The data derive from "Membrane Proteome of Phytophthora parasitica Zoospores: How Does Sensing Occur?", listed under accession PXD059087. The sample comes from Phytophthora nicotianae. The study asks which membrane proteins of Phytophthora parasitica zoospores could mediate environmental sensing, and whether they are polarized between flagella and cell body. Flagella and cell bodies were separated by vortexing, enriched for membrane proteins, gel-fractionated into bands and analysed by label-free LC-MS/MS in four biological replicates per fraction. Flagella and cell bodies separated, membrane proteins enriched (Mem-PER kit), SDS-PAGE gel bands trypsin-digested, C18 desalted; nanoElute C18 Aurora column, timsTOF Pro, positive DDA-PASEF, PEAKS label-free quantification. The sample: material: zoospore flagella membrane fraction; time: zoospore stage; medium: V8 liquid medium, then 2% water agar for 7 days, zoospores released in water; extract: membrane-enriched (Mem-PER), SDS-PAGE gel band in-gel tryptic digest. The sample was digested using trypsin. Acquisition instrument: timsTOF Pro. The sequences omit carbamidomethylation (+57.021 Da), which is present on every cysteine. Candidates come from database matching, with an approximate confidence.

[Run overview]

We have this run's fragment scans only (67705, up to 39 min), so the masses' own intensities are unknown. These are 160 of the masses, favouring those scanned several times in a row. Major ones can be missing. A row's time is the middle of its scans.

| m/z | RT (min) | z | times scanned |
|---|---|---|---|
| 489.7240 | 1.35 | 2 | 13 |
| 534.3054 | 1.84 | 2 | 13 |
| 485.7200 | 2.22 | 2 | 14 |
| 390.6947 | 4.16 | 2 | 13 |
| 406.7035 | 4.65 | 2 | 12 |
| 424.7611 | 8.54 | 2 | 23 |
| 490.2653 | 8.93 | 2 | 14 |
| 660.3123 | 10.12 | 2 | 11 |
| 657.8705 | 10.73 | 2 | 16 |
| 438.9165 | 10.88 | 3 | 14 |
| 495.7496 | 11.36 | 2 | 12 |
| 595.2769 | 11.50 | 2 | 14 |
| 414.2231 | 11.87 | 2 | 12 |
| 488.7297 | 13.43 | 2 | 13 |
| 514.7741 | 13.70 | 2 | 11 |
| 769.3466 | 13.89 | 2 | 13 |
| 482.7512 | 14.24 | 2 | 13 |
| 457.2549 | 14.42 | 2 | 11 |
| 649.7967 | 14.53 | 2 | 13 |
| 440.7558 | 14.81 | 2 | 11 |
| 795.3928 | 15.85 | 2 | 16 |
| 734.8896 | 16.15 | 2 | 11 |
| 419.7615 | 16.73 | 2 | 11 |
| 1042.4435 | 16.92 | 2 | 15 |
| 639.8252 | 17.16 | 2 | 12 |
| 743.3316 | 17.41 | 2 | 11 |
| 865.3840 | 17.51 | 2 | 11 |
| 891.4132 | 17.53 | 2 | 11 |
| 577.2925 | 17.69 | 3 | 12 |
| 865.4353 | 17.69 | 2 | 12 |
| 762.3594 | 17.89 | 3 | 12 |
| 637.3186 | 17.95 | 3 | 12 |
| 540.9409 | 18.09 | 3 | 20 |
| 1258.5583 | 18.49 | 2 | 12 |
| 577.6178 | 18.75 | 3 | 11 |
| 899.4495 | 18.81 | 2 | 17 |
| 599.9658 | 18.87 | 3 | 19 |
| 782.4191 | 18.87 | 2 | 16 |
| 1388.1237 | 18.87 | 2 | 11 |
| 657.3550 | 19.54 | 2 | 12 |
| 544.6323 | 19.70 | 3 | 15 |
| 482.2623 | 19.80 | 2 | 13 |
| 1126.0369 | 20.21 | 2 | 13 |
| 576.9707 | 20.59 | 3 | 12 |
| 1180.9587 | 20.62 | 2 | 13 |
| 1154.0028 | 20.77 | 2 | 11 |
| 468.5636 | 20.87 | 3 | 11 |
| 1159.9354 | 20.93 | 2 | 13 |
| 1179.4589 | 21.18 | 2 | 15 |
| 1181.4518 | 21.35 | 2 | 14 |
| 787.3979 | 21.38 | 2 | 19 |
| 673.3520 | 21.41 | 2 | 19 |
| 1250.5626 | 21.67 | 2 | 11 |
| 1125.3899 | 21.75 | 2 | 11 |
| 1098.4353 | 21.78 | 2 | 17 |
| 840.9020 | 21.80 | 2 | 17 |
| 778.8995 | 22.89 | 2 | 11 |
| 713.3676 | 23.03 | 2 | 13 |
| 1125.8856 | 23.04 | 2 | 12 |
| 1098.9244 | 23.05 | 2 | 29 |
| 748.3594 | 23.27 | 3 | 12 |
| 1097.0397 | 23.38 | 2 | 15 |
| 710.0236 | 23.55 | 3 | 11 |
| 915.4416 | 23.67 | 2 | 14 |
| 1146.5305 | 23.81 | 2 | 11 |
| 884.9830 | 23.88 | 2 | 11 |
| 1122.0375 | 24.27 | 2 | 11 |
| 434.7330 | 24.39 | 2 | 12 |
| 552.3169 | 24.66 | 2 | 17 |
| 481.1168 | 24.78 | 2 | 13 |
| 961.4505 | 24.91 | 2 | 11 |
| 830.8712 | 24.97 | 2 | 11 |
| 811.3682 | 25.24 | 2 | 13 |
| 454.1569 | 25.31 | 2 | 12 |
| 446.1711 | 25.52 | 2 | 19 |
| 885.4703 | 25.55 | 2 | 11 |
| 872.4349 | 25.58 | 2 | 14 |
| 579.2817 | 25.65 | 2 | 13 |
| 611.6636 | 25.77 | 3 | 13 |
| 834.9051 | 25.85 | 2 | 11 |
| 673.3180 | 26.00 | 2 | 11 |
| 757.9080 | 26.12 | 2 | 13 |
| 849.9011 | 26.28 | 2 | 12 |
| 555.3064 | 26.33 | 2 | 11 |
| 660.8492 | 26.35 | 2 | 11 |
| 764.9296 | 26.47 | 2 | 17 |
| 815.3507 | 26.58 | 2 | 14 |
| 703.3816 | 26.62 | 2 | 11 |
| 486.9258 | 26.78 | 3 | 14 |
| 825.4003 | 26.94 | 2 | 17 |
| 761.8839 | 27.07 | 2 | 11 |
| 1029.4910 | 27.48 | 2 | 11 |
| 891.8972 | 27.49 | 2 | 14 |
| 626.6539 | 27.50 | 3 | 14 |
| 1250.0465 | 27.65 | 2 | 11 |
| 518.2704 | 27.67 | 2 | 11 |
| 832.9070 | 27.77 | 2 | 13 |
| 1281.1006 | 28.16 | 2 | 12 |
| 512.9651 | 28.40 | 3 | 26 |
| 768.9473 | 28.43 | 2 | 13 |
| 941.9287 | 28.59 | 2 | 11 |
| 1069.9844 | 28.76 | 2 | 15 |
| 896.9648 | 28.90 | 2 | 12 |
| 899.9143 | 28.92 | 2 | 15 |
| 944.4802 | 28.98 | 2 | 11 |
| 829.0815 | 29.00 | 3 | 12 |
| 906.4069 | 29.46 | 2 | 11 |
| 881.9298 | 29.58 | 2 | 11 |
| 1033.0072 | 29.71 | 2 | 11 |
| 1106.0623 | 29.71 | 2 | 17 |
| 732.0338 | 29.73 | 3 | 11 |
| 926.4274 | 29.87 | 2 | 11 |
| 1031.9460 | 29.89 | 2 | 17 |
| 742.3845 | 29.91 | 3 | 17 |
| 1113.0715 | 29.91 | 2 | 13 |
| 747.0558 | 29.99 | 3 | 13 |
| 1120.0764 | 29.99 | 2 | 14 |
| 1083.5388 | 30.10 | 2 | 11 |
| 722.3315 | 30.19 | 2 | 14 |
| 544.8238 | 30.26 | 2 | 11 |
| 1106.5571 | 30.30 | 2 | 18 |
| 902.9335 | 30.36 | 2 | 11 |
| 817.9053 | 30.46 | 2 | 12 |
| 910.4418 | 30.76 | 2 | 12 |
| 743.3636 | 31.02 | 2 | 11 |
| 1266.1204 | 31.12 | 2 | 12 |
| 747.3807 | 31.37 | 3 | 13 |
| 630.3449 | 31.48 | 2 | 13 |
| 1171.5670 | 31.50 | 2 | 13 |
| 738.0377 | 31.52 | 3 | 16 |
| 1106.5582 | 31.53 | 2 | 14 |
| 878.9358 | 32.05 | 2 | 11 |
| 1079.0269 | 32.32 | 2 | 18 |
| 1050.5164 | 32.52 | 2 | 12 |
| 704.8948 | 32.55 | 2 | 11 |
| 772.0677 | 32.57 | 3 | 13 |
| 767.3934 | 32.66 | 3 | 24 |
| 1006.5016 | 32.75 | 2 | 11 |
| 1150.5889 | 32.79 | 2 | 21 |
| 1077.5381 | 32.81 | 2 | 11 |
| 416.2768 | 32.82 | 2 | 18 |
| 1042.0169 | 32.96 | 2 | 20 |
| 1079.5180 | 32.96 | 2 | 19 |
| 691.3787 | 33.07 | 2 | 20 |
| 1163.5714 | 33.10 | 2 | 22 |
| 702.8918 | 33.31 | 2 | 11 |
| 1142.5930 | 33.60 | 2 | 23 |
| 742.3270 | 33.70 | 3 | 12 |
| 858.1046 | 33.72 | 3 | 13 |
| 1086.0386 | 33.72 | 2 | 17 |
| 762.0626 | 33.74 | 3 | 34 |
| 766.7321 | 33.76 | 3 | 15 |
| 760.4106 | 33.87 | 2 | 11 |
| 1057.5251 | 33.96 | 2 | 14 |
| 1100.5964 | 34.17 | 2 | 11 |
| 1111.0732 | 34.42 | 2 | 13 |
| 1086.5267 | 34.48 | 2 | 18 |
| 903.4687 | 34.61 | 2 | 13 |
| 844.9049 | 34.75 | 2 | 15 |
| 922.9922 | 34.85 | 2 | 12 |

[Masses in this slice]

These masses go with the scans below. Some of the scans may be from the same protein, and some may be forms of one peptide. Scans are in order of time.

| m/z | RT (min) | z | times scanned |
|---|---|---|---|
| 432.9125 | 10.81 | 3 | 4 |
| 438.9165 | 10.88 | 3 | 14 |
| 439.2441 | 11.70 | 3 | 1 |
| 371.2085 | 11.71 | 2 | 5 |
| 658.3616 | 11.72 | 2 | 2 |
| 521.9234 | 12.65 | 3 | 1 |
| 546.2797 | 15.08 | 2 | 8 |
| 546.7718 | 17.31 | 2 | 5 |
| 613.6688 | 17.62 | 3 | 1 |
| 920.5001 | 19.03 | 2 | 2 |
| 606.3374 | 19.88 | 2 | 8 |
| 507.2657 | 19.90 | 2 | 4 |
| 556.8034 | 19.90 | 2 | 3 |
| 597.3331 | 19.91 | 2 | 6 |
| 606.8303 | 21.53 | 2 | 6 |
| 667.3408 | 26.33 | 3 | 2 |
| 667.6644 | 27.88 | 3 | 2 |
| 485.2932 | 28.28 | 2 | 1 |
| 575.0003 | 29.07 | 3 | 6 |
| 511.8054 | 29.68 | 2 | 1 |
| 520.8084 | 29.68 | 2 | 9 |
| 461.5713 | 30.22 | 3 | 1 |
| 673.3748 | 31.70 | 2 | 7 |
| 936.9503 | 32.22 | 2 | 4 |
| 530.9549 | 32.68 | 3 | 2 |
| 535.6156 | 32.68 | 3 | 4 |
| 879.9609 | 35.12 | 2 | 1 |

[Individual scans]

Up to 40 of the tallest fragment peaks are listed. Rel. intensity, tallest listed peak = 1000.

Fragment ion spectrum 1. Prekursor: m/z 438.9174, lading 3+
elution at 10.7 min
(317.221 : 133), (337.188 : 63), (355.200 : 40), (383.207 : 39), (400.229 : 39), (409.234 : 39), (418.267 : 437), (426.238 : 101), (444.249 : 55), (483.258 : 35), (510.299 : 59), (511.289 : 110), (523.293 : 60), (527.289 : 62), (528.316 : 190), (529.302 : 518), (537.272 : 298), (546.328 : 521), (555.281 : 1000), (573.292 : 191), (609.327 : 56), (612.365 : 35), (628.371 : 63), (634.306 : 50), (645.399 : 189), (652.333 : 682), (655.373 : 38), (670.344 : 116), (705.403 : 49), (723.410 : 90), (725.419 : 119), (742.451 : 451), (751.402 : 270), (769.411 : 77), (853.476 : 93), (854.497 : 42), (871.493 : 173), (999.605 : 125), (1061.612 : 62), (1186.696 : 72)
Assigned peaks:
- y3+ +GLK, 317.22
- y4+ +T, 418.27
- y5+ +Q, 546.33
- y6+ +V, 645.40
- y7+ +P, 742.45
- y8+ +E, 871.49
- b4+, 444.25
- b5+ +E, 573.29
- b6+ +P, 670.34
- b7+ +V, 769.41
- y5-H2O+, 528.32
- y5-NH3+, 529.30
- y6-NH3+, 628.37
- y7-NH3+, 725.42
- y8-H2O+, 853.48
- b4-H2O+, 426.24
- b5-H2O+, 555.28
- b6-H2O+, 652.33
- b7-H2O+, 751.40
- int. KEP-H2O, 337.19
- int. KEP, 355.20
- int. PVQTG, 483.26
Hits:
1) ESVKEPVQTGLK, probability 0.99

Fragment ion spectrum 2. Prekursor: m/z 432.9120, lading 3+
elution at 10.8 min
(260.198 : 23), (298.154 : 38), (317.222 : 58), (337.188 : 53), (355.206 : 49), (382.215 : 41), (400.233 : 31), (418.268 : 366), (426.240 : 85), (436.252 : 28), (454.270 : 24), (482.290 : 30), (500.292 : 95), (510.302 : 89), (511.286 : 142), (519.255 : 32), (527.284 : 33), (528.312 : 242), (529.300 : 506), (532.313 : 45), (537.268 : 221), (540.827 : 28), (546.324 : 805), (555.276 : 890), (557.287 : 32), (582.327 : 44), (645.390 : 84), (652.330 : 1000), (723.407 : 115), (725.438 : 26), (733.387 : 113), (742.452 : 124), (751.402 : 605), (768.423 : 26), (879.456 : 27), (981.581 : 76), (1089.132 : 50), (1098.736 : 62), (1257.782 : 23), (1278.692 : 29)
Assigned peaks: none made
Hits: no peptide assigned

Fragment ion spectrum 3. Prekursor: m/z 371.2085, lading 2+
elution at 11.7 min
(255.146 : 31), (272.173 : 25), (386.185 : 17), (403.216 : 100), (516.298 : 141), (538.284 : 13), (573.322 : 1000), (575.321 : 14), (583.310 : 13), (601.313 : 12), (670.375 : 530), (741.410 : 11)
Assigned peaks:
- y2+ +PR, 272.17
- y3+ +M, 403.22
- y4+ +I, 516.30
- y5+ +G, 573.32
- y6+ +P, 670.38
- y2-NH3+, 255.15
- y3-NH3+, 386.19
- precursor+, 741.41
Hits:
1) APGIMPR, probability 0.99

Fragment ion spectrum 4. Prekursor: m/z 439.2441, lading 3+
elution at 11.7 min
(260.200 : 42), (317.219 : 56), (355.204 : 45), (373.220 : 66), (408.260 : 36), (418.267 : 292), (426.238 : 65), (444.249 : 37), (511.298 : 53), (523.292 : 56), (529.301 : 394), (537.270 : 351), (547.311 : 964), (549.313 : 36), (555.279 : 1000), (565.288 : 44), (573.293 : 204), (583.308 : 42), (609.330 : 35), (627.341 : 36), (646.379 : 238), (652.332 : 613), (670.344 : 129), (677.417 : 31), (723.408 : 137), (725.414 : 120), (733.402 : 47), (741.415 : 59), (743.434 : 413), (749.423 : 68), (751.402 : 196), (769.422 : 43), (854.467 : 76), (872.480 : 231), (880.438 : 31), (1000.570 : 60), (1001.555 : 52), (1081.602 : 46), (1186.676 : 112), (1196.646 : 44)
Compared with scan 1, this peptide measures about 0.98 Da heavier. Shared peaks include scan 1's b4+, b5+, b6+, b7+, y3+ and y4+. Moved by the same mass: that scan's y5+ to 547.31, y6+ to 646.38, y7+ to 743.43, y8+ to 872.48.
Assigned peaks:
- y2+ +LK, 260.20
- y3+ +G, 317.22
- y4+ +T, 418.27
- y5+ +Q(deam), 547.31
- y6+ +V, 646.38
- y7+ +P, 743.43
- y8+ +E, 872.48
- y9+ +K, 1000.57
- y11+ +SV, 1186.68
- b4+, 444.25
- b5+ +E, 573.29
- b6+ +P, 670.34
- b7+ +V, 769.42
- y5-H2O+, 529.30
- y7-H2O+, 725.41
- y8-H2O+, 854.47
- b4-H2O+, 426.24
- b5-H2O+, 555.28
- b6-H2O+, 652.33
- b7-H2O+, 751.40
- b8-H2O+, 880.44
- a7+, 741.42
Hits:
1) ESVKEPVQ(deam)TGLK, probability 0.99

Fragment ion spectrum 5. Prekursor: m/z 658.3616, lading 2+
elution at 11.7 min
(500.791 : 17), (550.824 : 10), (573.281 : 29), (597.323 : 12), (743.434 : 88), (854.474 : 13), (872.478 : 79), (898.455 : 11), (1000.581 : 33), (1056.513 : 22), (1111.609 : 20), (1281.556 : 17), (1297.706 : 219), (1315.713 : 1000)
The same neutral mass as scan 4, at another charge and at about the same time. The peaks in common include that scan's y7+, y8+ and y9+.
Assigned peaks:
- y7+, 743.43
- y8+ +E, 872.48
- y9+ +K, 1000.58
- y9++, 500.79
- b8+, 898.46
- y8-H2O+, 854.47
- precursor+, 1315.71
Hits:
1) ESVKEPVQ(deam)TGLK, probability 0.85

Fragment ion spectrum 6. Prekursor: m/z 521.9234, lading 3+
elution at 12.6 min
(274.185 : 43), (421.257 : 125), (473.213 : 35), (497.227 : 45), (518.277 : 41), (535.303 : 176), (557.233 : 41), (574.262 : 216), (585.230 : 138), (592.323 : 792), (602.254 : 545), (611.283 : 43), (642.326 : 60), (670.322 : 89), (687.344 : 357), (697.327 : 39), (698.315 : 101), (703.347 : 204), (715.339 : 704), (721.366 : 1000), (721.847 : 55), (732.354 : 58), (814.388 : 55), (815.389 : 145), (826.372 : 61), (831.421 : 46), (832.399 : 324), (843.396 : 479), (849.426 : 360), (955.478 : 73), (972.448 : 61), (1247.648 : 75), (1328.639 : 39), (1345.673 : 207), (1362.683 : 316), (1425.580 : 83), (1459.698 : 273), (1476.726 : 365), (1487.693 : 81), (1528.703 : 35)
Assigned peaks:
- y2+ +VR, 274.19
- y3+ +F, 421.26
- y4+ +N, 535.30
- y5+ +G, 592.32
- y6+ +E, 721.37
- y7+ +Q, 849.43
- y10+ +REI, 1247.65
- y11+ +D, 1362.68
- y12+ +N, 1476.73
- b4+, 473.21
- b5+ +E, 602.25
- b6+ +I, 715.34
- b7+ +Q, 843.40
- b8+ +E, 972.45
- y4-NH3+, 518.28
- y6-H2O+, 703.35
- y7-H2O+, 831.42
- y7-NH3+, 832.40
- y12-NH3+, 1459.70
- b5-NH3+, 585.23
- b6-H2O+, 697.33
- b6-NH3+, 698.32
- b7-NH3+, 826.37
- a5+, 574.26
- a6+, 687.34
Hits:
1) SNDREIQEGNFVR, probability 0.99

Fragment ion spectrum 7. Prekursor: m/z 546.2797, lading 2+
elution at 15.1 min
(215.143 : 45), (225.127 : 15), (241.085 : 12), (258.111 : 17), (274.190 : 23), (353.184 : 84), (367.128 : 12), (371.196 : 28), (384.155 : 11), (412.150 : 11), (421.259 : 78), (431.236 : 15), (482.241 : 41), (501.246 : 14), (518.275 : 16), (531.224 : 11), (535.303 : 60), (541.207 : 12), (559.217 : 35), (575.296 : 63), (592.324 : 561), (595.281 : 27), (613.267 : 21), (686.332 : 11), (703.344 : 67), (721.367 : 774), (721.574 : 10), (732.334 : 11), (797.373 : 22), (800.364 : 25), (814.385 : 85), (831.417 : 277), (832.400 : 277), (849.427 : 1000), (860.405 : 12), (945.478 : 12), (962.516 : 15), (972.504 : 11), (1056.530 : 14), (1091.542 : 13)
Against scan 6, this peptide measures about 472.20 Da lighter. Shared peaks include scan 6's y2+, y3+, y4+, y5+, y6+ and y7+. Shifted by that mass: scan 6's b7+ to 371.20 (b3+ here).
Assigned peaks:
- y2+ +VR, 274.19
- y3+ +F, 421.26
- y4+ +N, 535.30
- y5+ +G, 592.32
- y6+ +E, 721.37
- y7+ +Q, 849.43
- y8+ +I, 962.52
- b3+ +EIQ, 371.20
- y4-NH3+, 518.28
- y5-NH3+, 575.30
- y7-H2O+, 831.42
- y7-NH3+, 832.40
- y8-NH3+, 945.48
- b2-H2O+, 225.13
- b3-H2O+, 353.18
- b7-H2O+, 800.36
- a2+, 215.14
- int. QE, 258.11
Hits:
1) EIQEGNFVR, probability 0.99

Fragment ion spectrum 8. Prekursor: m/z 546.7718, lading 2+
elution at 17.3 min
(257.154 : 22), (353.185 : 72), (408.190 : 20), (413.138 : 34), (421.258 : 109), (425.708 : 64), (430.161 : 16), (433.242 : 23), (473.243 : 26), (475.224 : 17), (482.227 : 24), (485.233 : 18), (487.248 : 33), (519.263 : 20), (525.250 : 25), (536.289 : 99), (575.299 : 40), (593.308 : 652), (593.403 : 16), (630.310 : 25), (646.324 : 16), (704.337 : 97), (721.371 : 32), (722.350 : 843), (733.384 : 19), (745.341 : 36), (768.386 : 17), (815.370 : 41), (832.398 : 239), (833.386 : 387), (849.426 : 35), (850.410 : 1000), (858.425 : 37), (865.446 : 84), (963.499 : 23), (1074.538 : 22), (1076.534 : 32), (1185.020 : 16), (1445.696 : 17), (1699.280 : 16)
Relative to scan 7, this peptide measures about 0.98 Da heavier. The peaks in common include that scan's y3+. Moved by the same mass: that scan's y4+ to 536.29, y5+ to 593.31, y6+ to 722.35, y7+ to 850.41, y8+ to 963.50.
Assigned peaks:
- y3+ +FVR, 421.26
- y4+ +N(deam), 536.29
- y5+ +G, 593.31
- y6+ +E, 722.35
- y7+ +Q, 850.41
- y7++, 425.71
- y8+ +I, 963.50
- y4-NH3+, 519.26
- y6-H2O+, 704.34
- y7-H2O+, 832.40
- y7-NH3+, 833.39
- y8-H2O++, 473.24
- b3-H2O+, 353.19
- b4-H2O+, 482.23
- int. QEGN(deam), 430.16
Hits:
1) EIQEGN(deam)FVR, probability 0.99

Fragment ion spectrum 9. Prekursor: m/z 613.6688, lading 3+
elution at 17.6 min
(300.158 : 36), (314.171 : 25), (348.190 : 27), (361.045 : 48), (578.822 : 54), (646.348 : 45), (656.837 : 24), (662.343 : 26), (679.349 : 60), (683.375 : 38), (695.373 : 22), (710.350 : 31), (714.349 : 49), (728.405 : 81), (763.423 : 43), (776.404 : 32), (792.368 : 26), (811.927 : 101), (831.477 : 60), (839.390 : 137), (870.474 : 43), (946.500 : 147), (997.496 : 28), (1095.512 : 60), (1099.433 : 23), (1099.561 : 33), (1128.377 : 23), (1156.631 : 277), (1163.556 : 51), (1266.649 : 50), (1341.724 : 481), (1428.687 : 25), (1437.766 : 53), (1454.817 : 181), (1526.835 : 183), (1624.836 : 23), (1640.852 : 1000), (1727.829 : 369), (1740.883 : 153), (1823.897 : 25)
Assigned peaks:
- y3+ +NSK, 348.19
- y6+ +GQI, 646.35
- y8+ +GK, 831.48
- y9+ +D, 946.50
- y11+ +PI, 1156.63
- y11++, 578.82
- y13+ +GQ, 1341.72
- y14+ +L, 1454.82
- y15++ +A, 763.42
- y16+ +D, 1640.85
- y17++ +V, 870.47
- b3+ +VVD, 314.17
- b7+, 683.38
- y13-H2O++, 662.34
- y14-NH3+, 1437.77
- y16-H2O++, 811.93
- int. DAL, 300.16
Hits:
1) VVDALGQPIDGKGQINSK, probability 0.99

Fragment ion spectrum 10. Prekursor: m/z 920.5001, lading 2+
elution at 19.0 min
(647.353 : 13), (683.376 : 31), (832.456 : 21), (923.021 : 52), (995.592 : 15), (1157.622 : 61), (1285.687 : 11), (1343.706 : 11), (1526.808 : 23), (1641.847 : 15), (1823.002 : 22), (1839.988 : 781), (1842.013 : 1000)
Assigned peaks:
- y8+, 832.46
- y11+ +PID, 1157.62
- y12+ +Q, 1285.69
- y15+ +ALG, 1526.81
- y16+ +D, 1641.85
- b7+, 683.38
- precursor+, 1839.99
Hits:
1) VVDALGQPIDGKGQ(deam)INSK, probability 0.45
2) VVDALGQPIDGKGQIN(deam)SK, probability 0.40
The site of the modification is ambiguous.

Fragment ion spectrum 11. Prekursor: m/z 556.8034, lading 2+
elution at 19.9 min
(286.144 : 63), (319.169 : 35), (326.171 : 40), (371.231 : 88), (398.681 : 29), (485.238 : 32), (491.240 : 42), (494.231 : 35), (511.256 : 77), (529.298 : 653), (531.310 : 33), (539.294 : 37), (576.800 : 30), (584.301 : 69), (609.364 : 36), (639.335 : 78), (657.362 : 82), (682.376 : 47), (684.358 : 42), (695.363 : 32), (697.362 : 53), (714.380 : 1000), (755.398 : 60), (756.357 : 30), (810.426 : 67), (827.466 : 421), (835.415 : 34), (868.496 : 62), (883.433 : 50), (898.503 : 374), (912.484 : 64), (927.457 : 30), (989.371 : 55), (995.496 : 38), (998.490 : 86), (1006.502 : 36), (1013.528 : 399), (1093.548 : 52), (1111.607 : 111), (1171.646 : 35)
Assigned peaks:
- y5+, 529.30
- y6+ +Q, 657.36
- y7+ +G, 714.38
- y8+ +L, 827.47
- y9+ +A, 898.50
- y10+ +D, 1013.53
- b3+ +VDA, 286.14
- b6+ +LGQ, 584.30
- y7-NH3+, 697.36
- y8-NH3+, 810.43
- int. PID, 326.17
Hits:
1) VDALGQPIDGK, probability 0.99

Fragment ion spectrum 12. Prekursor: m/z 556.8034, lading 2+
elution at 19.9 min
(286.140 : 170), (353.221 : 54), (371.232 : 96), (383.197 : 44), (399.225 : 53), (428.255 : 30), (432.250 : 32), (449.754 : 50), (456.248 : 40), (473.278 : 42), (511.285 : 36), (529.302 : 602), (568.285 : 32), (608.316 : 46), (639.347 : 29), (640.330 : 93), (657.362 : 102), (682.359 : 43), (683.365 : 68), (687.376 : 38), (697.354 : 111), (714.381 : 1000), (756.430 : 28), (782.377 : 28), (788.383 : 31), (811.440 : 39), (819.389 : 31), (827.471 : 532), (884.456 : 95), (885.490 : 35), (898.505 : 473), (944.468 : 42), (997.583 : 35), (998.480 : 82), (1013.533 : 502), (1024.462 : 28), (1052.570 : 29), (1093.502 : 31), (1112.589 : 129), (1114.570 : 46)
The same precursor as scan 11 and at about the same time. Recurring here: that scan's b3+, y5+, y6+, y7+, y8+, y9+ and y10+.
Assigned peaks:
- y4+, 432.25
- y5+ +P, 529.30
- y6+ +Q, 657.36
- y7+ +G, 714.38
- y8+ +L, 827.47
- y9+ +A, 898.51
- y9++, 449.75
- y10+ +D, 1013.53
- b3+ +VDA, 286.14
- b4+ +L, 399.23
- b5+ +G, 456.25
- y5-H2O+, 511.29
- y6-H2O+, 639.35
- y6-NH3+, 640.33
- y7-NH3+, 697.35
- a4+, 371.23
- a5+, 428.26
- int. PIDG, 383.20
Hits:
1) VDALGQPIDGK, probability 0.99

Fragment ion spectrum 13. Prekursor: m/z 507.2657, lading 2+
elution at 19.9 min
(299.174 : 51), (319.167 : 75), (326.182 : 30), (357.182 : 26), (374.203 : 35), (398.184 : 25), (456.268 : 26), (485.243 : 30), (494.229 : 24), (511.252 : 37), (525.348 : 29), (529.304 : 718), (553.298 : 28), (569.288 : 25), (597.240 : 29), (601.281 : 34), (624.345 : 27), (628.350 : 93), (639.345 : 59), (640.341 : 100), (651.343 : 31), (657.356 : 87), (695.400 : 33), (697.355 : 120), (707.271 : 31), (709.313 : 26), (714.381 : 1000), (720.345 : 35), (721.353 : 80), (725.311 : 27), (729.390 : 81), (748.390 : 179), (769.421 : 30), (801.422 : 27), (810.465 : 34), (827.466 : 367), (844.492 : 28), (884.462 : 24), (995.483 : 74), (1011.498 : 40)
Relative to scan 11, the neutral mass is about 99.08 Da lighter. Recurring here: that scan's y5+, y6+, y7+ and y8+.
Assigned peaks:
- y3+ +DGK, 319.17
- y5+ +PI, 529.30
- y6+ +Q, 657.36
- y7+ +G, 714.38
- y8+ +L, 827.47
- b4+, 357.18
- b5+ +Q, 485.24
- y6-H2O+, 639.35
- y6-NH3+, 640.34
- y7-NH3+, 697.36
- int. LGQ, 299.17
Hits:
1) DALGQPIDGK, probability 0.99

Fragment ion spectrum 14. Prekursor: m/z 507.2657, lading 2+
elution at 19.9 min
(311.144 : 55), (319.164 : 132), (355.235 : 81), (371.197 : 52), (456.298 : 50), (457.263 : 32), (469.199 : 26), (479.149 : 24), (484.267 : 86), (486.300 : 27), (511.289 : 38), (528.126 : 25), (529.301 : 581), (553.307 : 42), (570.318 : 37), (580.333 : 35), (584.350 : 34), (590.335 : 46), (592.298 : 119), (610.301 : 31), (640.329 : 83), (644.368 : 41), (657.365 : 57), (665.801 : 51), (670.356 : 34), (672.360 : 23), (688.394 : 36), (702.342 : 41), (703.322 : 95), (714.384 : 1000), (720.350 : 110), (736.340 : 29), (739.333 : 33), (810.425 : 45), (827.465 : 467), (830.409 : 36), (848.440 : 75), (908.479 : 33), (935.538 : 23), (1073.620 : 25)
Same precursor as scan 13 and at about the same time. The peaks in common include that scan's y3+, y5+, y6+, y7+ and y8+.
Assigned peaks:
- y3+ +DGK, 319.16
- y5+ +PI, 529.30
- y6+ +Q, 657.37
- y7+ +G, 714.38
- y8+ +L, 827.47
- y5-H2O+, 511.29
- y6-NH3+, 640.33
Hits:
1) DALGQPIDGK, probability 0.99

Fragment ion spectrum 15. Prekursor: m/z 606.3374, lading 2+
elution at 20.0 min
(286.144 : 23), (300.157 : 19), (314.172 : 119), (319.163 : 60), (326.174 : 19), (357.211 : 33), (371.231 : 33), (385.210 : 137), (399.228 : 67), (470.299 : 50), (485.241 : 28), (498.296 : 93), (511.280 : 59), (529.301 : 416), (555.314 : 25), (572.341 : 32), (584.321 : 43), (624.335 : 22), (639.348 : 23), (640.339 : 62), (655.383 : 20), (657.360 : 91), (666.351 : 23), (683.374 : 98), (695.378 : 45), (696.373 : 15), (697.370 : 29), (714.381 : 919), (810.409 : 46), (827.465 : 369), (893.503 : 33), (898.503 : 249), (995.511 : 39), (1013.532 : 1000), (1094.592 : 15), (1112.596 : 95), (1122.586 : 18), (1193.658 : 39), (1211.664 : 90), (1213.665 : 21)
Relative to scan 11, this peptide measures about 99.07 Da heavier. Recurring here: scan 11's y5+, y6+, y7+, y8+, y9+ and y10+. Moved by the same mass: that scan's b3+ to 385.21 (b4+ here), b6+ to 683.37 (b7+ here).
Assigned peaks:
- y3+ +DGK, 319.16
- y5+ +PI, 529.30
- y6+ +Q, 657.36
- y7+ +G, 714.38
- y8+ +L, 827.47
- y9+ +A, 898.50
- y10+ +D, 1013.53
- y11+ +V, 1112.60
- b3+ +VVD, 314.17
- b4+ +A, 385.21
- b5+ +L, 498.30
- b6+ +G, 555.31
- b7+ +Q, 683.37
- y6-H2O+, 639.35
- y6-NH3+, 640.34
- y7-H2O+, 696.37
- y10-H2O+, 995.51
- y11-H2O+, 1094.59
- b7-NH3+, 666.35
- a5+, 470.30
- a7+, 655.38
- precursor+, 1211.66
- int. DAL, 300.16
- int. PID, 326.17
- int. VDAL, 399.23
Hits:
1) VVDALGQPIDGK, probability 0.99

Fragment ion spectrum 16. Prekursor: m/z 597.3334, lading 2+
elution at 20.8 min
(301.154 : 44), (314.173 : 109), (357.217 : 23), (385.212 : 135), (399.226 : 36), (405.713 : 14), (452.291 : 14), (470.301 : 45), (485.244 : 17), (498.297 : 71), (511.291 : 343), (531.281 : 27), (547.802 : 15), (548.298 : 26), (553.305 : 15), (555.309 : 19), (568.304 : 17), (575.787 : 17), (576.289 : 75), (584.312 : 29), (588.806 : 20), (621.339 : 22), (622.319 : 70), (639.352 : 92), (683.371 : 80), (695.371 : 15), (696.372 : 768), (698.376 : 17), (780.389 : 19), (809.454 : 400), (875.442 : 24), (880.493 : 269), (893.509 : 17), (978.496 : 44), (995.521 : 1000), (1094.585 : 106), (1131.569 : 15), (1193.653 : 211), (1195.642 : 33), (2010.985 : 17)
Relative to scan 15, the neutral mass is about 18.01 Da lighter. Shared peaks include scan 15's b3+, b4+, b5+, b6+ and b7+. Moved by the same mass: that scan's y3+ to 301.15, y5+ to 511.29, y6+ to 639.35, y7+ to 696.37, y8+ to 809.45.
Assigned peaks:
- y3+ +D(-h2o)GK, 301.15
- y5+ +PI, 511.29
- y6+ +Q, 639.35
- y7+ +G, 696.37
- y8+ +L, 809.45
- y9+ +A, 880.49
- y10+ +D, 995.52
- y11+ +V, 1094.59
- y11++, 547.80
- b3+ +VVD, 314.17
- b4+ +A, 385.21
- b5+ +L, 498.30
- b6+ +G, 555.31
- b7+ +Q, 683.37
- b9+ +PI, 893.51
- y6-H2O+, 621.34
- y6-NH3+, 622.32
- y10-NH3+, 978.50
- a4+, 357.22
- a5+, 470.30
- precursor+, 1193.65
- int. VDAL, 399.23
Hits:
1) VVDALGQPID(-h2o)GK, probability 0.90

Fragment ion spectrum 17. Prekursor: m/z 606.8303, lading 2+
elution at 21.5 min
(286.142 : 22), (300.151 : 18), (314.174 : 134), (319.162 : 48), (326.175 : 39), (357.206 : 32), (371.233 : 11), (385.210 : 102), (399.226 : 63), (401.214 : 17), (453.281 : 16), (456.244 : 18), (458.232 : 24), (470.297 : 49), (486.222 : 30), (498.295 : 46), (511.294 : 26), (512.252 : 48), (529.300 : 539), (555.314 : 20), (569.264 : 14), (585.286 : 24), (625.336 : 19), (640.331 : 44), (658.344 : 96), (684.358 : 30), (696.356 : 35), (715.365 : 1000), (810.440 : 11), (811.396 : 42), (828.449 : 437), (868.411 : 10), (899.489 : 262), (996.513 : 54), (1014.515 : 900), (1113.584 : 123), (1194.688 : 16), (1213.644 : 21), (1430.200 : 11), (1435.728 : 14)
Compared with scan 15, this peptide measures about 0.99 Da heavier. Recurring here: that scan's b3+, b4+, b5+, b6+, y3+ and y5+. Moved by the same mass: scan 15's b7+ to 684.36, y6+ to 658.34, y7+ to 715.37, y8+ to 828.45, y9+ to 899.49.
Assigned peaks:
- y3+ +DGK, 319.16
- y5+ +PI, 529.30
- y6+ +Q(deam), 658.34
- y7+ +G, 715.37
- y8+ +L, 828.45
- y9+ +A, 899.49
- y10+ +D, 1014.52
- y11+ +V, 1113.58
- b3+ +VVD, 314.17
- b4+ +A, 385.21
- b5+ +L, 498.30
- b6+ +G, 555.31
- b7+ +Q(deam), 684.36
- y5-H2O+, 511.29
- y6-H2O+, 640.33
- y8-H2O+, 810.44
- y10-H2O+, 996.51
- a5+, 470.30
- int. VDA, 286.14
- int. PID, 326.18
- int. VDAL, 399.23
Hits:
1) VVDALGQ(deam)PIDGK, probability 0.99

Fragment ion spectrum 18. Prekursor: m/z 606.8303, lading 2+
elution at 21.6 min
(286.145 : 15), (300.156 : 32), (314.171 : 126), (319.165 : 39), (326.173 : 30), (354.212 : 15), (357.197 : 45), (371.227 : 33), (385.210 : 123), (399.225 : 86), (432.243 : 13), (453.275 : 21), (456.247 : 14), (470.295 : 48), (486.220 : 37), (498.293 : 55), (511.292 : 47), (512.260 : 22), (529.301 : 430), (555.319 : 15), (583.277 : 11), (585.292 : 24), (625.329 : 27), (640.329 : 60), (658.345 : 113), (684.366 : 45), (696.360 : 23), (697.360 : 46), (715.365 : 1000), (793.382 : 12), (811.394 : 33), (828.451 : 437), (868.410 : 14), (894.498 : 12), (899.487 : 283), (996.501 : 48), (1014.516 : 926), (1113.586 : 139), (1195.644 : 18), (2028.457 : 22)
Same precursor as scan 17 and at about the same time. The peaks in common include scan 17's y3+, y5+, y6+, y7+, y8+, y9+, y10+ and y11+.
Assigned peaks:
- y3+ +DGK, 319.17
- y4+ +I, 432.24
- y5+ +P, 529.30
- y6+ +Q(deam), 658.35
- y7+ +G, 715.37
- y8+ +L, 828.45
- y9+ +A, 899.49
- y10+ +D, 1014.52
- y11+ +V, 1113.59
- b3+ +VVD, 314.17
- b4+ +A, 385.21
- b5+ +L, 498.29
- b6+ +G, 555.32
- b7+ +Q(deam), 684.37
- b9+ +PI, 894.50
- y5-H2O+, 511.29
- y6-H2O+, 640.33
- y7-H2O+, 697.36
- y10-H2O+, 996.50
- int. DAL, 300.16
- int. PID, 326.17
- int. VDAL, 399.23
Hits:
1) VVDALGQ(deam)PIDGK, probability 0.99

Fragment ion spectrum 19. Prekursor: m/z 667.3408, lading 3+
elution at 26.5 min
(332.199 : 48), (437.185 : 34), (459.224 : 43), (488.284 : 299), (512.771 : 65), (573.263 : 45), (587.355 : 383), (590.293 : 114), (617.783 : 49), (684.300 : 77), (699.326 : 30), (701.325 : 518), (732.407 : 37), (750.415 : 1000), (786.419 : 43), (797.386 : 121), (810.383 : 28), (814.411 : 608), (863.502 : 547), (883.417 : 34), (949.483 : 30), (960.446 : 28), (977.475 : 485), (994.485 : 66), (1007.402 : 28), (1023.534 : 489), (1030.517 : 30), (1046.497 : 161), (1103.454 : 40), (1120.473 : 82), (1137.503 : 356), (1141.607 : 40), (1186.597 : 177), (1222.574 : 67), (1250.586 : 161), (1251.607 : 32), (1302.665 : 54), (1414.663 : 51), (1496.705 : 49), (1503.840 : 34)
Assigned peaks:
- y3+ +GQK, 332.20
- y5+ +GV, 488.28
- y6+ +V, 587.36
- y7+ +Y, 750.42
- y8+ +I, 863.50
- y9+ +C, 1023.53
- y10+ +Y, 1186.60
- b4+, 459.22
- b5+ +N, 573.26
- b6+ +Q, 701.33
- b7+ +L, 814.41
- b8+ +Y, 977.48
- b9+ +C, 1137.50
- b10+ +I, 1250.59
- b6-NH3+, 684.30
- b7-NH3+, 797.39
- b8-NH3+, 960.45
- b9-NH3+, 1120.47
- a7+, 786.42
- a8+, 949.48
- int. LYC, 437.19
Hits:
1) KDTNNQLYCIYVGVGQK, probability 0.99

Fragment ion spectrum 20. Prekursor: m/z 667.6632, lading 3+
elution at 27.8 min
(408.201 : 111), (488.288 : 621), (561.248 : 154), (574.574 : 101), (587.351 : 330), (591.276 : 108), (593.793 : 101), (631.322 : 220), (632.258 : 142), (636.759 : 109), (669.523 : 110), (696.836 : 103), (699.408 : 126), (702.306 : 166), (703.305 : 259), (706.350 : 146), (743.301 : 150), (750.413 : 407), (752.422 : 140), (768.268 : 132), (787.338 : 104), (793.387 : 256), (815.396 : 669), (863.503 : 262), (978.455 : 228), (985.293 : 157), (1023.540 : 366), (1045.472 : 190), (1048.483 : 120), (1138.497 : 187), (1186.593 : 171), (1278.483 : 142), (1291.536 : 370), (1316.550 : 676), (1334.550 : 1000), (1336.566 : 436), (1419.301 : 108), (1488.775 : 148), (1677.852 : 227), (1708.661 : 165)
Assigned peaks:
- y5+, 488.29
- y6+ +V, 587.35
- y7+ +Y, 750.41
- y8+ +I, 863.50
- y9+ +C, 1023.54
- y10+ +Y, 1186.59
- y10++, 593.79
- b6+, 702.31
- b7+ +L, 815.40
- b7++, 408.20
- b8+ +Y, 978.46
- b9+ +C, 1138.50
Hits:
1) KDTN(deam)NQLYCIYVGVGQK, probability 0.30
2) KDTNN(deam)QLYCIYVGVGQK, probability 0.30
3) KDTNNQ(deam)LYCIYVGVGQK, probability 0.30
The site of the modification is ambiguous.

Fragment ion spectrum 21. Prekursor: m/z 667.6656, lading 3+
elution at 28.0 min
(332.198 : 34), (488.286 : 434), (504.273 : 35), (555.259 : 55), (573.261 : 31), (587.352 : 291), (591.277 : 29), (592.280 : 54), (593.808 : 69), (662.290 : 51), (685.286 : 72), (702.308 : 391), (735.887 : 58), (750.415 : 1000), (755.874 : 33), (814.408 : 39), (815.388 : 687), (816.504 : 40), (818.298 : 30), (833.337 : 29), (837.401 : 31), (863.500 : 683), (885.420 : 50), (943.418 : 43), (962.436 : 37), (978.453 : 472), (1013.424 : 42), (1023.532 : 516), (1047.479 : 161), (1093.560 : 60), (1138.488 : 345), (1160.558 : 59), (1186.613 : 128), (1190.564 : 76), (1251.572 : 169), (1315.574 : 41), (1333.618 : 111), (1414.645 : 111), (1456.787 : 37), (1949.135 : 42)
Relative to scan 19, this peptide measures about 0.97 Da heavier. Shared peaks include scan 19's b5+, y3+, y5+, y6+, y7+, y8+, y9+ and y10+. Shifted by that mass: that scan's b6+ to 702.31, b7+ to 815.39, b8+ to 978.45, b9+ to 1138.49, b10+ to 1251.57.
Assigned peaks:
- y3+ +GQK, 332.20
- y5+ +GV, 488.29
- y6+ +V, 587.35
- y7+ +Y, 750.42
- y8+ +I, 863.50
- y9+ +C, 1023.53
- y10+ +Y, 1186.61
- y10++, 593.81
- b5+, 573.26
- b6+ +Q(deam), 702.31
- b7+ +L, 815.39
- b8+ +Y, 978.45
- b9+ +C, 1138.49
- b10+ +I, 1251.57
- b11+ +Y, 1414.65
- b5-H2O+, 555.26
- b6-NH3+, 685.29
Hits:
1) KDTNNQ(deam)LYCIYVGVGQK, probability 0.90
2) KDTN(deam)NQLYCIYVGVGQK, probability 0.05
The site of the modification is ambiguous.

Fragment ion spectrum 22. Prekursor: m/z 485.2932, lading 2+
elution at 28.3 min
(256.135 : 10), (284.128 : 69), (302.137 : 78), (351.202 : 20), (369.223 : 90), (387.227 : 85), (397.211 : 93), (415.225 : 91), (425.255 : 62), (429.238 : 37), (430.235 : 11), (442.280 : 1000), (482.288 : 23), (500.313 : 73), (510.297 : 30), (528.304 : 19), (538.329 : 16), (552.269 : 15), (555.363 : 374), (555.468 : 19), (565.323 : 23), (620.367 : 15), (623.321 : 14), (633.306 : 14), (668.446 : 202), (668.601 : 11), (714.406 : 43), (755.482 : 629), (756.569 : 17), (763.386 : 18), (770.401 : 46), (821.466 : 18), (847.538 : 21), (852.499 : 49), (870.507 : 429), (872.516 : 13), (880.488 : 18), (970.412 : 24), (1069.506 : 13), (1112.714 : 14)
Assigned peaks:
- y4+, 442.28
- y5+ +I, 555.36
- y6+ +L, 668.45
- y7+ +S, 755.48
- y8+ +D, 870.51
- b3+ +VDS, 302.14
- b4+ +L, 415.23
- b5+ +I, 528.30
- y4-NH3+, 425.26
- y8-H2O+, 852.50
- b3-H2O+, 284.13
- b4-H2O+, 397.21
- b5-H2O+, 510.30
- a4+, 387.23
- a5+, 500.31
- int. DSLI, 429.24
Hits:
1) VDSLIPIGR, probability 0.99

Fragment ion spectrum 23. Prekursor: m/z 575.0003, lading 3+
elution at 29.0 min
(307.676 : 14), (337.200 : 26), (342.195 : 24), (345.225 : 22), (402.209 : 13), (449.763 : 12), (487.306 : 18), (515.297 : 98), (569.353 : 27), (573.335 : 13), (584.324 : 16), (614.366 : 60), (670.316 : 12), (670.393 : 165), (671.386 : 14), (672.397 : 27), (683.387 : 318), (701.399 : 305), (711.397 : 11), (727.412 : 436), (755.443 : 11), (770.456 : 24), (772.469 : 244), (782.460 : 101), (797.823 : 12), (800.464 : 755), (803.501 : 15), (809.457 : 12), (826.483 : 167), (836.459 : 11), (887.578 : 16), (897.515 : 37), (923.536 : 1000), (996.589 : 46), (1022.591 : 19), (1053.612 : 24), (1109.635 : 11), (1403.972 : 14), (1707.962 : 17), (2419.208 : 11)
Assigned peaks:
- y3+ +LGR, 345.23
- y5+ +EV, 573.34
- y6+ +P, 670.39
- y7+ +G, 727.41
- y8+ +V, 826.48
- y9+ +P, 923.54
- y10+ +V, 1022.59
- y11+ +S, 1109.64
- b4+, 402.21
- b5+ +I, 515.30
- b6+ +V, 614.37
- b7+ +S, 701.40
- b8+ +V, 800.46
- b9+ +P, 897.52
- b10+ +V, 996.59
- b11+ +G, 1053.61
- y8-NH3+, 809.46
- b7-H2O+, 683.39
- b7-H2O++, 342.20
- b8-H2O+, 782.46
- a8+, 772.47
Hits:
1) RTGSIVSVPVGPEVLGR, probability 0.99

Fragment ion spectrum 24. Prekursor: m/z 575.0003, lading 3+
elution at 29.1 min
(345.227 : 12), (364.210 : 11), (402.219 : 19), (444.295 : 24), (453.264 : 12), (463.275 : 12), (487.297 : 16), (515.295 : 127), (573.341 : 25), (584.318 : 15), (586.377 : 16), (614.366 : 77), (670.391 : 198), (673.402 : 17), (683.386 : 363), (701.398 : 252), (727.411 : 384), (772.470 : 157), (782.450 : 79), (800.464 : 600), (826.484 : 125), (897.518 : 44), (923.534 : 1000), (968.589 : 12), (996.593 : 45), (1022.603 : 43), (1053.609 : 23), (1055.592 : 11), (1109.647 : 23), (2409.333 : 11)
The same precursor as scan 23 and at about the same time. Shared peaks include that scan's y3+, y5+, y6+, y7+, y8+, y9+, y10+ and y11+.
Assigned peaks:
- y3+ +LGR, 345.23
- y4+ +V, 444.30
- y5+ +E, 573.34
- y6+ +P, 670.39
- y7+ +G, 727.41
- y7++, 364.21
- y8+ +V, 826.48
- y9+ +P, 923.53
- y10+ +V, 1022.60
- y11+ +S, 1109.65
- b5+, 515.30
- b6+ +V, 614.37
- b7+ +S, 701.40
- b8+ +V, 800.46
- b9+ +P, 897.52
- b10+ +V, 996.59
- b11+ +G, 1053.61
- y9-H2O++, 453.26
- b7-H2O+, 683.39
- b8-H2O+, 782.45
- a5+, 487.30
- a7+, 673.40
- a8+, 772.47
- a10+, 968.59
Hits:
1) RTGSIVSVPVGPEVLGR, probability 0.99

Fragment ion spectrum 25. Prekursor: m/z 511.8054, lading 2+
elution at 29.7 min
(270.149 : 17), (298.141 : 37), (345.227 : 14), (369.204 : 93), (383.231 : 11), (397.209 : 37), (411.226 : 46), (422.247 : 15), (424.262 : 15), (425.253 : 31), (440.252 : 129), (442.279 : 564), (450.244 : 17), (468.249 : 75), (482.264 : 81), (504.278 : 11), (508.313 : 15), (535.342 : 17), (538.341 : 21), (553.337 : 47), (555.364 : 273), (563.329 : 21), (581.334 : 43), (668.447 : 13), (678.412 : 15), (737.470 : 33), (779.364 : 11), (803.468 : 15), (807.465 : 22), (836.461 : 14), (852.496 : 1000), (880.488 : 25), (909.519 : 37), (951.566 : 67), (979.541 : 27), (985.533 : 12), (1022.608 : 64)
Relative to scan 22, this peptide measures about 53.02 Da heavier. Shared peaks include that scan's y4+, y5+ and y6+. Moved by the same mass: scan 22's b4+ to 468.25 (b5+ here), b5+ to 581.33 (b6+ here).
Assigned peaks:
- y3+ +IGR, 345.23
- y4+ +P, 442.28
- y5+ +I, 555.36
- y6+ +L, 668.45
- y7+ +S(-h2o), 737.47
- y8+ +D, 852.50
- y9+ +V, 951.57
- b5+, 468.25
- b6+ +I, 581.33
- y4-NH3+, 425.25
- y5-NH3+, 538.34
- a5+, 440.25
- a6+, 553.34
- precursor+, 1022.61
- int. DS(-h2o)L, 298.14
- int. VDS(-h2o)L, 397.21
- int. DS(-h2o)LI, 411.23
Hits:
1) AVDS(-h2o)LIPIGR, probability 0.55
2) AVD(-h2o)SLIPIGR, probability 0.35
The site of the modification is ambiguous.

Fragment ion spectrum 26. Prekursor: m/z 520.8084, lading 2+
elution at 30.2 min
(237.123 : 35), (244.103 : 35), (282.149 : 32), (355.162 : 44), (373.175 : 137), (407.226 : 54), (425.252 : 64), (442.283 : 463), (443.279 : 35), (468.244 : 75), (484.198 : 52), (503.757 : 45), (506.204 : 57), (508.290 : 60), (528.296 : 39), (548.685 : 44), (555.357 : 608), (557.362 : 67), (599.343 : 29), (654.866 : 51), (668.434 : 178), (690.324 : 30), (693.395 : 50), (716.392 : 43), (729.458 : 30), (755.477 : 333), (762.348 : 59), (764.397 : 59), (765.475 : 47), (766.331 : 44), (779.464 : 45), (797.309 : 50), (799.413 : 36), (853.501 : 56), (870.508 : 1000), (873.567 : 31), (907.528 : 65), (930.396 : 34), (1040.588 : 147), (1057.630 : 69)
Against scan 22, the neutral mass is about 71.03 Da heavier. Shared peaks include that scan's y4+, y5+, y6+, y7+ and y8+. Moved by the same mass: that scan's b3+ to 373.18 (b4+ here), b5+ to 599.34 (b6+ here).
Assigned peaks:
- y4+, 442.28
- y5+ +I, 555.36
- y6+ +L, 668.43
- y7+ +S, 755.48
- y8+ +D, 870.51
- b4+, 373.18
- b6+ +LI, 599.34
- y4-NH3+, 425.25
- b4-H2O+, 355.16
- b5-H2O+, 468.24
Hits:
1) AVDSLIPIGR, probability 0.99

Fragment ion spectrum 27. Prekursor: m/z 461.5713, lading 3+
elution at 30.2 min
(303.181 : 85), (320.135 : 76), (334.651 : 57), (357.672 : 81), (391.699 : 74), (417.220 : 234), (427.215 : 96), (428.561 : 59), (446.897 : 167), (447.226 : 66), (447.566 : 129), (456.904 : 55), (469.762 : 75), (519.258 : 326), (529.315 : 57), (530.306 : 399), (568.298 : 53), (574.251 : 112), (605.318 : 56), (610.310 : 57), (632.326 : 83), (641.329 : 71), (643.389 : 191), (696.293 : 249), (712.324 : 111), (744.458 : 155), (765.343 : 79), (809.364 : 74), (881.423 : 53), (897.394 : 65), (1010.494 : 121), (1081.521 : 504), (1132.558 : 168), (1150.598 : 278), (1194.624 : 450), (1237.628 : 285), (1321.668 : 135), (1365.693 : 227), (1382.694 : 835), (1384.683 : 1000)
Assigned peaks:
- y2+ +QR, 303.18
- y3+ +N, 417.22
- y4+ +I, 530.31
- y5+ +I, 643.39
- y8+ +ID(ca)T, 1010.49
- y9+ +A, 1081.52
- y10+ +I, 1194.62
- y11++ +S, 641.33
- y11-H2O++, 632.33
- precursor+, 1382.69
Hits:
1) TSIAIDTIINQR and a calcium ion in place of two protons (+37.947 Da), position not fixed by the fragments, probability 0.90

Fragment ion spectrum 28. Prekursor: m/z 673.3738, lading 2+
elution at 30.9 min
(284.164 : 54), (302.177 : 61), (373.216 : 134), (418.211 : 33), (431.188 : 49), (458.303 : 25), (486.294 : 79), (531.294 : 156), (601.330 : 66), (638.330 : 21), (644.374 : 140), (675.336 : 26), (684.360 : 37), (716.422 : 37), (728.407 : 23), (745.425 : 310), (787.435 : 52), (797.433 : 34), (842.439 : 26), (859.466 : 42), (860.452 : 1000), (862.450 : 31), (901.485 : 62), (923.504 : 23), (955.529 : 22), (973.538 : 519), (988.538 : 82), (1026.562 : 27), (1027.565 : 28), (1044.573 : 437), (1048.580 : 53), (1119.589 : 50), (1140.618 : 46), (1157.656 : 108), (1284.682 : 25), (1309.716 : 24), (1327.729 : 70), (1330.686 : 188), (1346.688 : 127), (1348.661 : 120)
Relative to scan 27, the neutral mass is about 36.96 Da lighter. Moved by the same mass: scan 27's y8+ to 973.54, y9+ to 1044.57, y10+ to 1157.66.
Assigned peaks:
- y3+ +NQ(deam)R, 418.21
- y4+ +I, 531.29
- y5+ +I, 644.37
- y6+ +T, 745.43
- y6++, 373.22
- y7+ +D, 860.45
- y8+ +I, 973.54
- y9+ +A, 1044.57
- y10+ +I, 1157.66
- b3+ +TSI, 302.18
- b5+ +AI, 486.29
- b6+ +D, 601.33
- y6-NH3+, 728.41
- y7-H2O+, 842.44
- y8-H2O+, 955.53
- y9-H2O+, 1026.56
- y9-NH3+, 1027.57
- y10-NH3+, 1140.62
- b3-H2O+, 284.16
- b7-H2O+, 684.36
- b8-H2O+, 797.43
- a5+, 458.30
Hits:
1) TSIAIDTIINQ(deam)R, probability 0.75
2) TSIAIDTIIN(deam)QR, probability 0.25
The site of the modification is ambiguous.

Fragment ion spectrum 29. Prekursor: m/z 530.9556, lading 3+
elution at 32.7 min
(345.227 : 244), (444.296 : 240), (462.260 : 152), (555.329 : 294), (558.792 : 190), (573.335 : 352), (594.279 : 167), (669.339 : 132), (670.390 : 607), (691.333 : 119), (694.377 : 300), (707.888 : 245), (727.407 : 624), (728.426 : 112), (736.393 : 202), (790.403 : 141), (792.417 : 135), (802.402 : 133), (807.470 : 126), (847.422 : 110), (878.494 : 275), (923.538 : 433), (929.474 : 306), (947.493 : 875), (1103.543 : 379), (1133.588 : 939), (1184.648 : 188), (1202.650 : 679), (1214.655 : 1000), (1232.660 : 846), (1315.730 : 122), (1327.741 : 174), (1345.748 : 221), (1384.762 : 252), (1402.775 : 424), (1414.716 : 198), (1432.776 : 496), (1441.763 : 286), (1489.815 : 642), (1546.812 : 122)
Assigned peaks: none made
Hits: none found

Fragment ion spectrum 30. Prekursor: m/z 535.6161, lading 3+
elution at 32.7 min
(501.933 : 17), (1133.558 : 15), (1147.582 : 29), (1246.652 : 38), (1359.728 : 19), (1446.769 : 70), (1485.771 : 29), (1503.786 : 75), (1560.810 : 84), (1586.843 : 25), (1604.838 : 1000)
Assigned peaks:
- y11+, 1147.58
- y12+ +V, 1246.65
- y13+ +I, 1359.73
- y14+ +S, 1446.77
- y15+ +G, 1503.79
- y15+++, 501.93
- y15-H2O+, 1485.77
- precursor+, 1604.84
Hits:
1) TGSIVSVPVGPEVLGR with a calcium ion in place of two protons (+37.947 Da) (unlocalised), probability 0.40

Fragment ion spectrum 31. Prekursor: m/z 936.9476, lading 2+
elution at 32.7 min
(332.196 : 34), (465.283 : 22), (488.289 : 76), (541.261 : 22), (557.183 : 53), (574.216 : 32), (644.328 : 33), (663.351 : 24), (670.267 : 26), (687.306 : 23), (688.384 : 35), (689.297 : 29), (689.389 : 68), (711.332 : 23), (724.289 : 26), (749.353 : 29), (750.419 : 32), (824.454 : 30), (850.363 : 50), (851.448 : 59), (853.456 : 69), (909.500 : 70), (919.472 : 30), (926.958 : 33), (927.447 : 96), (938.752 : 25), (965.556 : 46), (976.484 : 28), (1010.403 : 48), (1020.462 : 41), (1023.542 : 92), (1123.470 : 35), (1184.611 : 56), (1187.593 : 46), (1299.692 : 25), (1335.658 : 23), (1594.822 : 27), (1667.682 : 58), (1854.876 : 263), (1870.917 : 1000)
Assigned peaks:
- y3+ +GQK, 332.20
- y5+ +GV, 488.29
- y7+ +YV, 750.42
- y9+ +CI, 1023.54
- y11+ +LY, 1299.69
- b5+, 574.22
- b6+ +L, 687.31
- b7+ +Y, 850.36
- b8+ +C, 1010.40
- b9+ +I, 1123.47
- b5-NH3+, 557.18
- b6-NH3+, 670.27
Hits:
1) DTN(deam)NQLYCIYVGVGQK, probability 0.45
2) DTNN(deam)QLYCIYVGVGQK, probability 0.25
3) DTNNQ(deam)LYCIYVGVGQK, probability 0.20
The site of the modification is ambiguous.

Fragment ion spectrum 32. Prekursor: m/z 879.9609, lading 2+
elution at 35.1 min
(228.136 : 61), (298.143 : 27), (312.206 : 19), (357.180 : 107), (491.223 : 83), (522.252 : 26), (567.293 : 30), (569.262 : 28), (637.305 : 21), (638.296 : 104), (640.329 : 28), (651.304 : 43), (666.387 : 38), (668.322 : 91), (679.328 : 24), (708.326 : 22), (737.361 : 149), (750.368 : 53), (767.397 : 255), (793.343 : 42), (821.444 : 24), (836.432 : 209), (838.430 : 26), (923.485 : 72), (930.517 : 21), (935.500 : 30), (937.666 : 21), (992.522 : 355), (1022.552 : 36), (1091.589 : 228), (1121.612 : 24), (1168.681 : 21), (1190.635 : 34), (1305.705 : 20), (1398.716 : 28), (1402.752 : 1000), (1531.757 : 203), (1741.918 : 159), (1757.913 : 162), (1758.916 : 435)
Assigned peaks:
- y4+, 491.22
- y5+ +F, 638.30
- y6+ +V, 737.36
- y7+ +V, 836.43
- y8+ +V, 935.50
- y9+ +G, 992.52
- y10+ +V, 1091.59
- y11+ +V, 1190.64
- y12+ +D, 1305.71
- y13+ +P, 1402.75
- y14+ +E, 1531.76
- b2+ +NL, 228.14
- b3+ +E, 357.18
- b5+ +PD, 569.26
- b6+ +V, 668.32
- b7+ +V, 767.40
- b9+ +GV, 923.49
- b10+ +V, 1022.55
- b11+ +V, 1121.61
- b6-NH3+, 651.30
- b7-NH3+, 750.37
- a6+, 640.33
- precursor+, 1758.92
Hits:
1) NLEPDVVGVVVFSNDR, probability 0.99

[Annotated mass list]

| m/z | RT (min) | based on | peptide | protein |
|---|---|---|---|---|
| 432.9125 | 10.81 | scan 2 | no label | - |
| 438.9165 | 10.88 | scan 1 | ESVKEPVQTGLK | atp1 |
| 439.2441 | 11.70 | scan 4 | ESVKEPVQ(deam)TGLK | atp1 |
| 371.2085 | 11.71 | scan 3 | APGIMPR | atp1 |
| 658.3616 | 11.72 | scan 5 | ESVKEPVQ(deam)TGLK | atp1 |
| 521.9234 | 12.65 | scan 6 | SNDREIQEGNFVR | atp1 |
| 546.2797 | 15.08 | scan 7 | EIQEGNFVR | atp1 |
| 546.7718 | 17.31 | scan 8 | EIQEGN(deam)FVR | atp1 |
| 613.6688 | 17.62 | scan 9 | VVDALGQPIDGKGQINSK | atp1 |
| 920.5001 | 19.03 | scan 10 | VVDALGQPIDGKGQ(deam)INSK (site uncertain) | atp1 |
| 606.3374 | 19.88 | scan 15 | VVDALGQPIDGK | atp1 |
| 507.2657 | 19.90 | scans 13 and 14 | DALGQPIDGK | atp1 |
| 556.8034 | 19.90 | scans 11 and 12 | VDALGQPIDGK | atp1 |
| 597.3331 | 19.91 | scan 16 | VVDALGQPID(-h2o)GK | atp1 |
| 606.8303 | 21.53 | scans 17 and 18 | VVDALGQ(deam)PIDGK | atp1 |
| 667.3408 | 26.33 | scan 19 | KDTNNQLYCIYVGVGQK | atp1 |
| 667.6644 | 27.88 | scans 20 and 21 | KDTNNQ(deam)LYCIYVGVGQK (site uncertain) | atp1 |
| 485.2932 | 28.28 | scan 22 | VDSLIPIGR | atp1 |
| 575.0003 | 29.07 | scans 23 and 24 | RTGSIVSVPVGPEVLGR | atp1 |
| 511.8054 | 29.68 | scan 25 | AVDS(-h2o)LIPIGR (site uncertain) | atp1 |
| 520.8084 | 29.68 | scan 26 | AVDSLIPIGR | atp1 |
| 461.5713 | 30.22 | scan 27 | TSIAIDTIINQR with a calcium ion in place of two protons (+37.947 Da); the site is not settled | atp1 |
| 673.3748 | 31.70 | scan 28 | TSIAIDTIINQ(deam)R (site uncertain) | atp1 |
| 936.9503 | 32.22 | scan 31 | DTN(deam)NQLYCIYVGVGQK (site uncertain) | atp1 |
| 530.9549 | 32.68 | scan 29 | no label | - |
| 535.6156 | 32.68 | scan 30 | TGSIVSVPVGPEVLGR, carrying a calcium ion in place of two protons (+37.947 Da) at an undetermined site (only a guess) | atp1, if the peptide is right |
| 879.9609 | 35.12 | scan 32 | NLEPDVVGVVVFSNDR | atp1 |

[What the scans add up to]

- Scans 1, 3, 4, 5, 6, 7, 8, 9, 10, 11, 12, 13, 14, 15, 16, 17, 18, 19, 20, 21, 22, 23, 24, 25, 26, 27, 28, 31 and 32: 15 peptides of ATP synthase subunit alpha (atp1, A0A222AK68). These scans cover residues 63-122, 131-159, 174-185 and 191-207 of its 509 residues. Scan 30 may belong here too.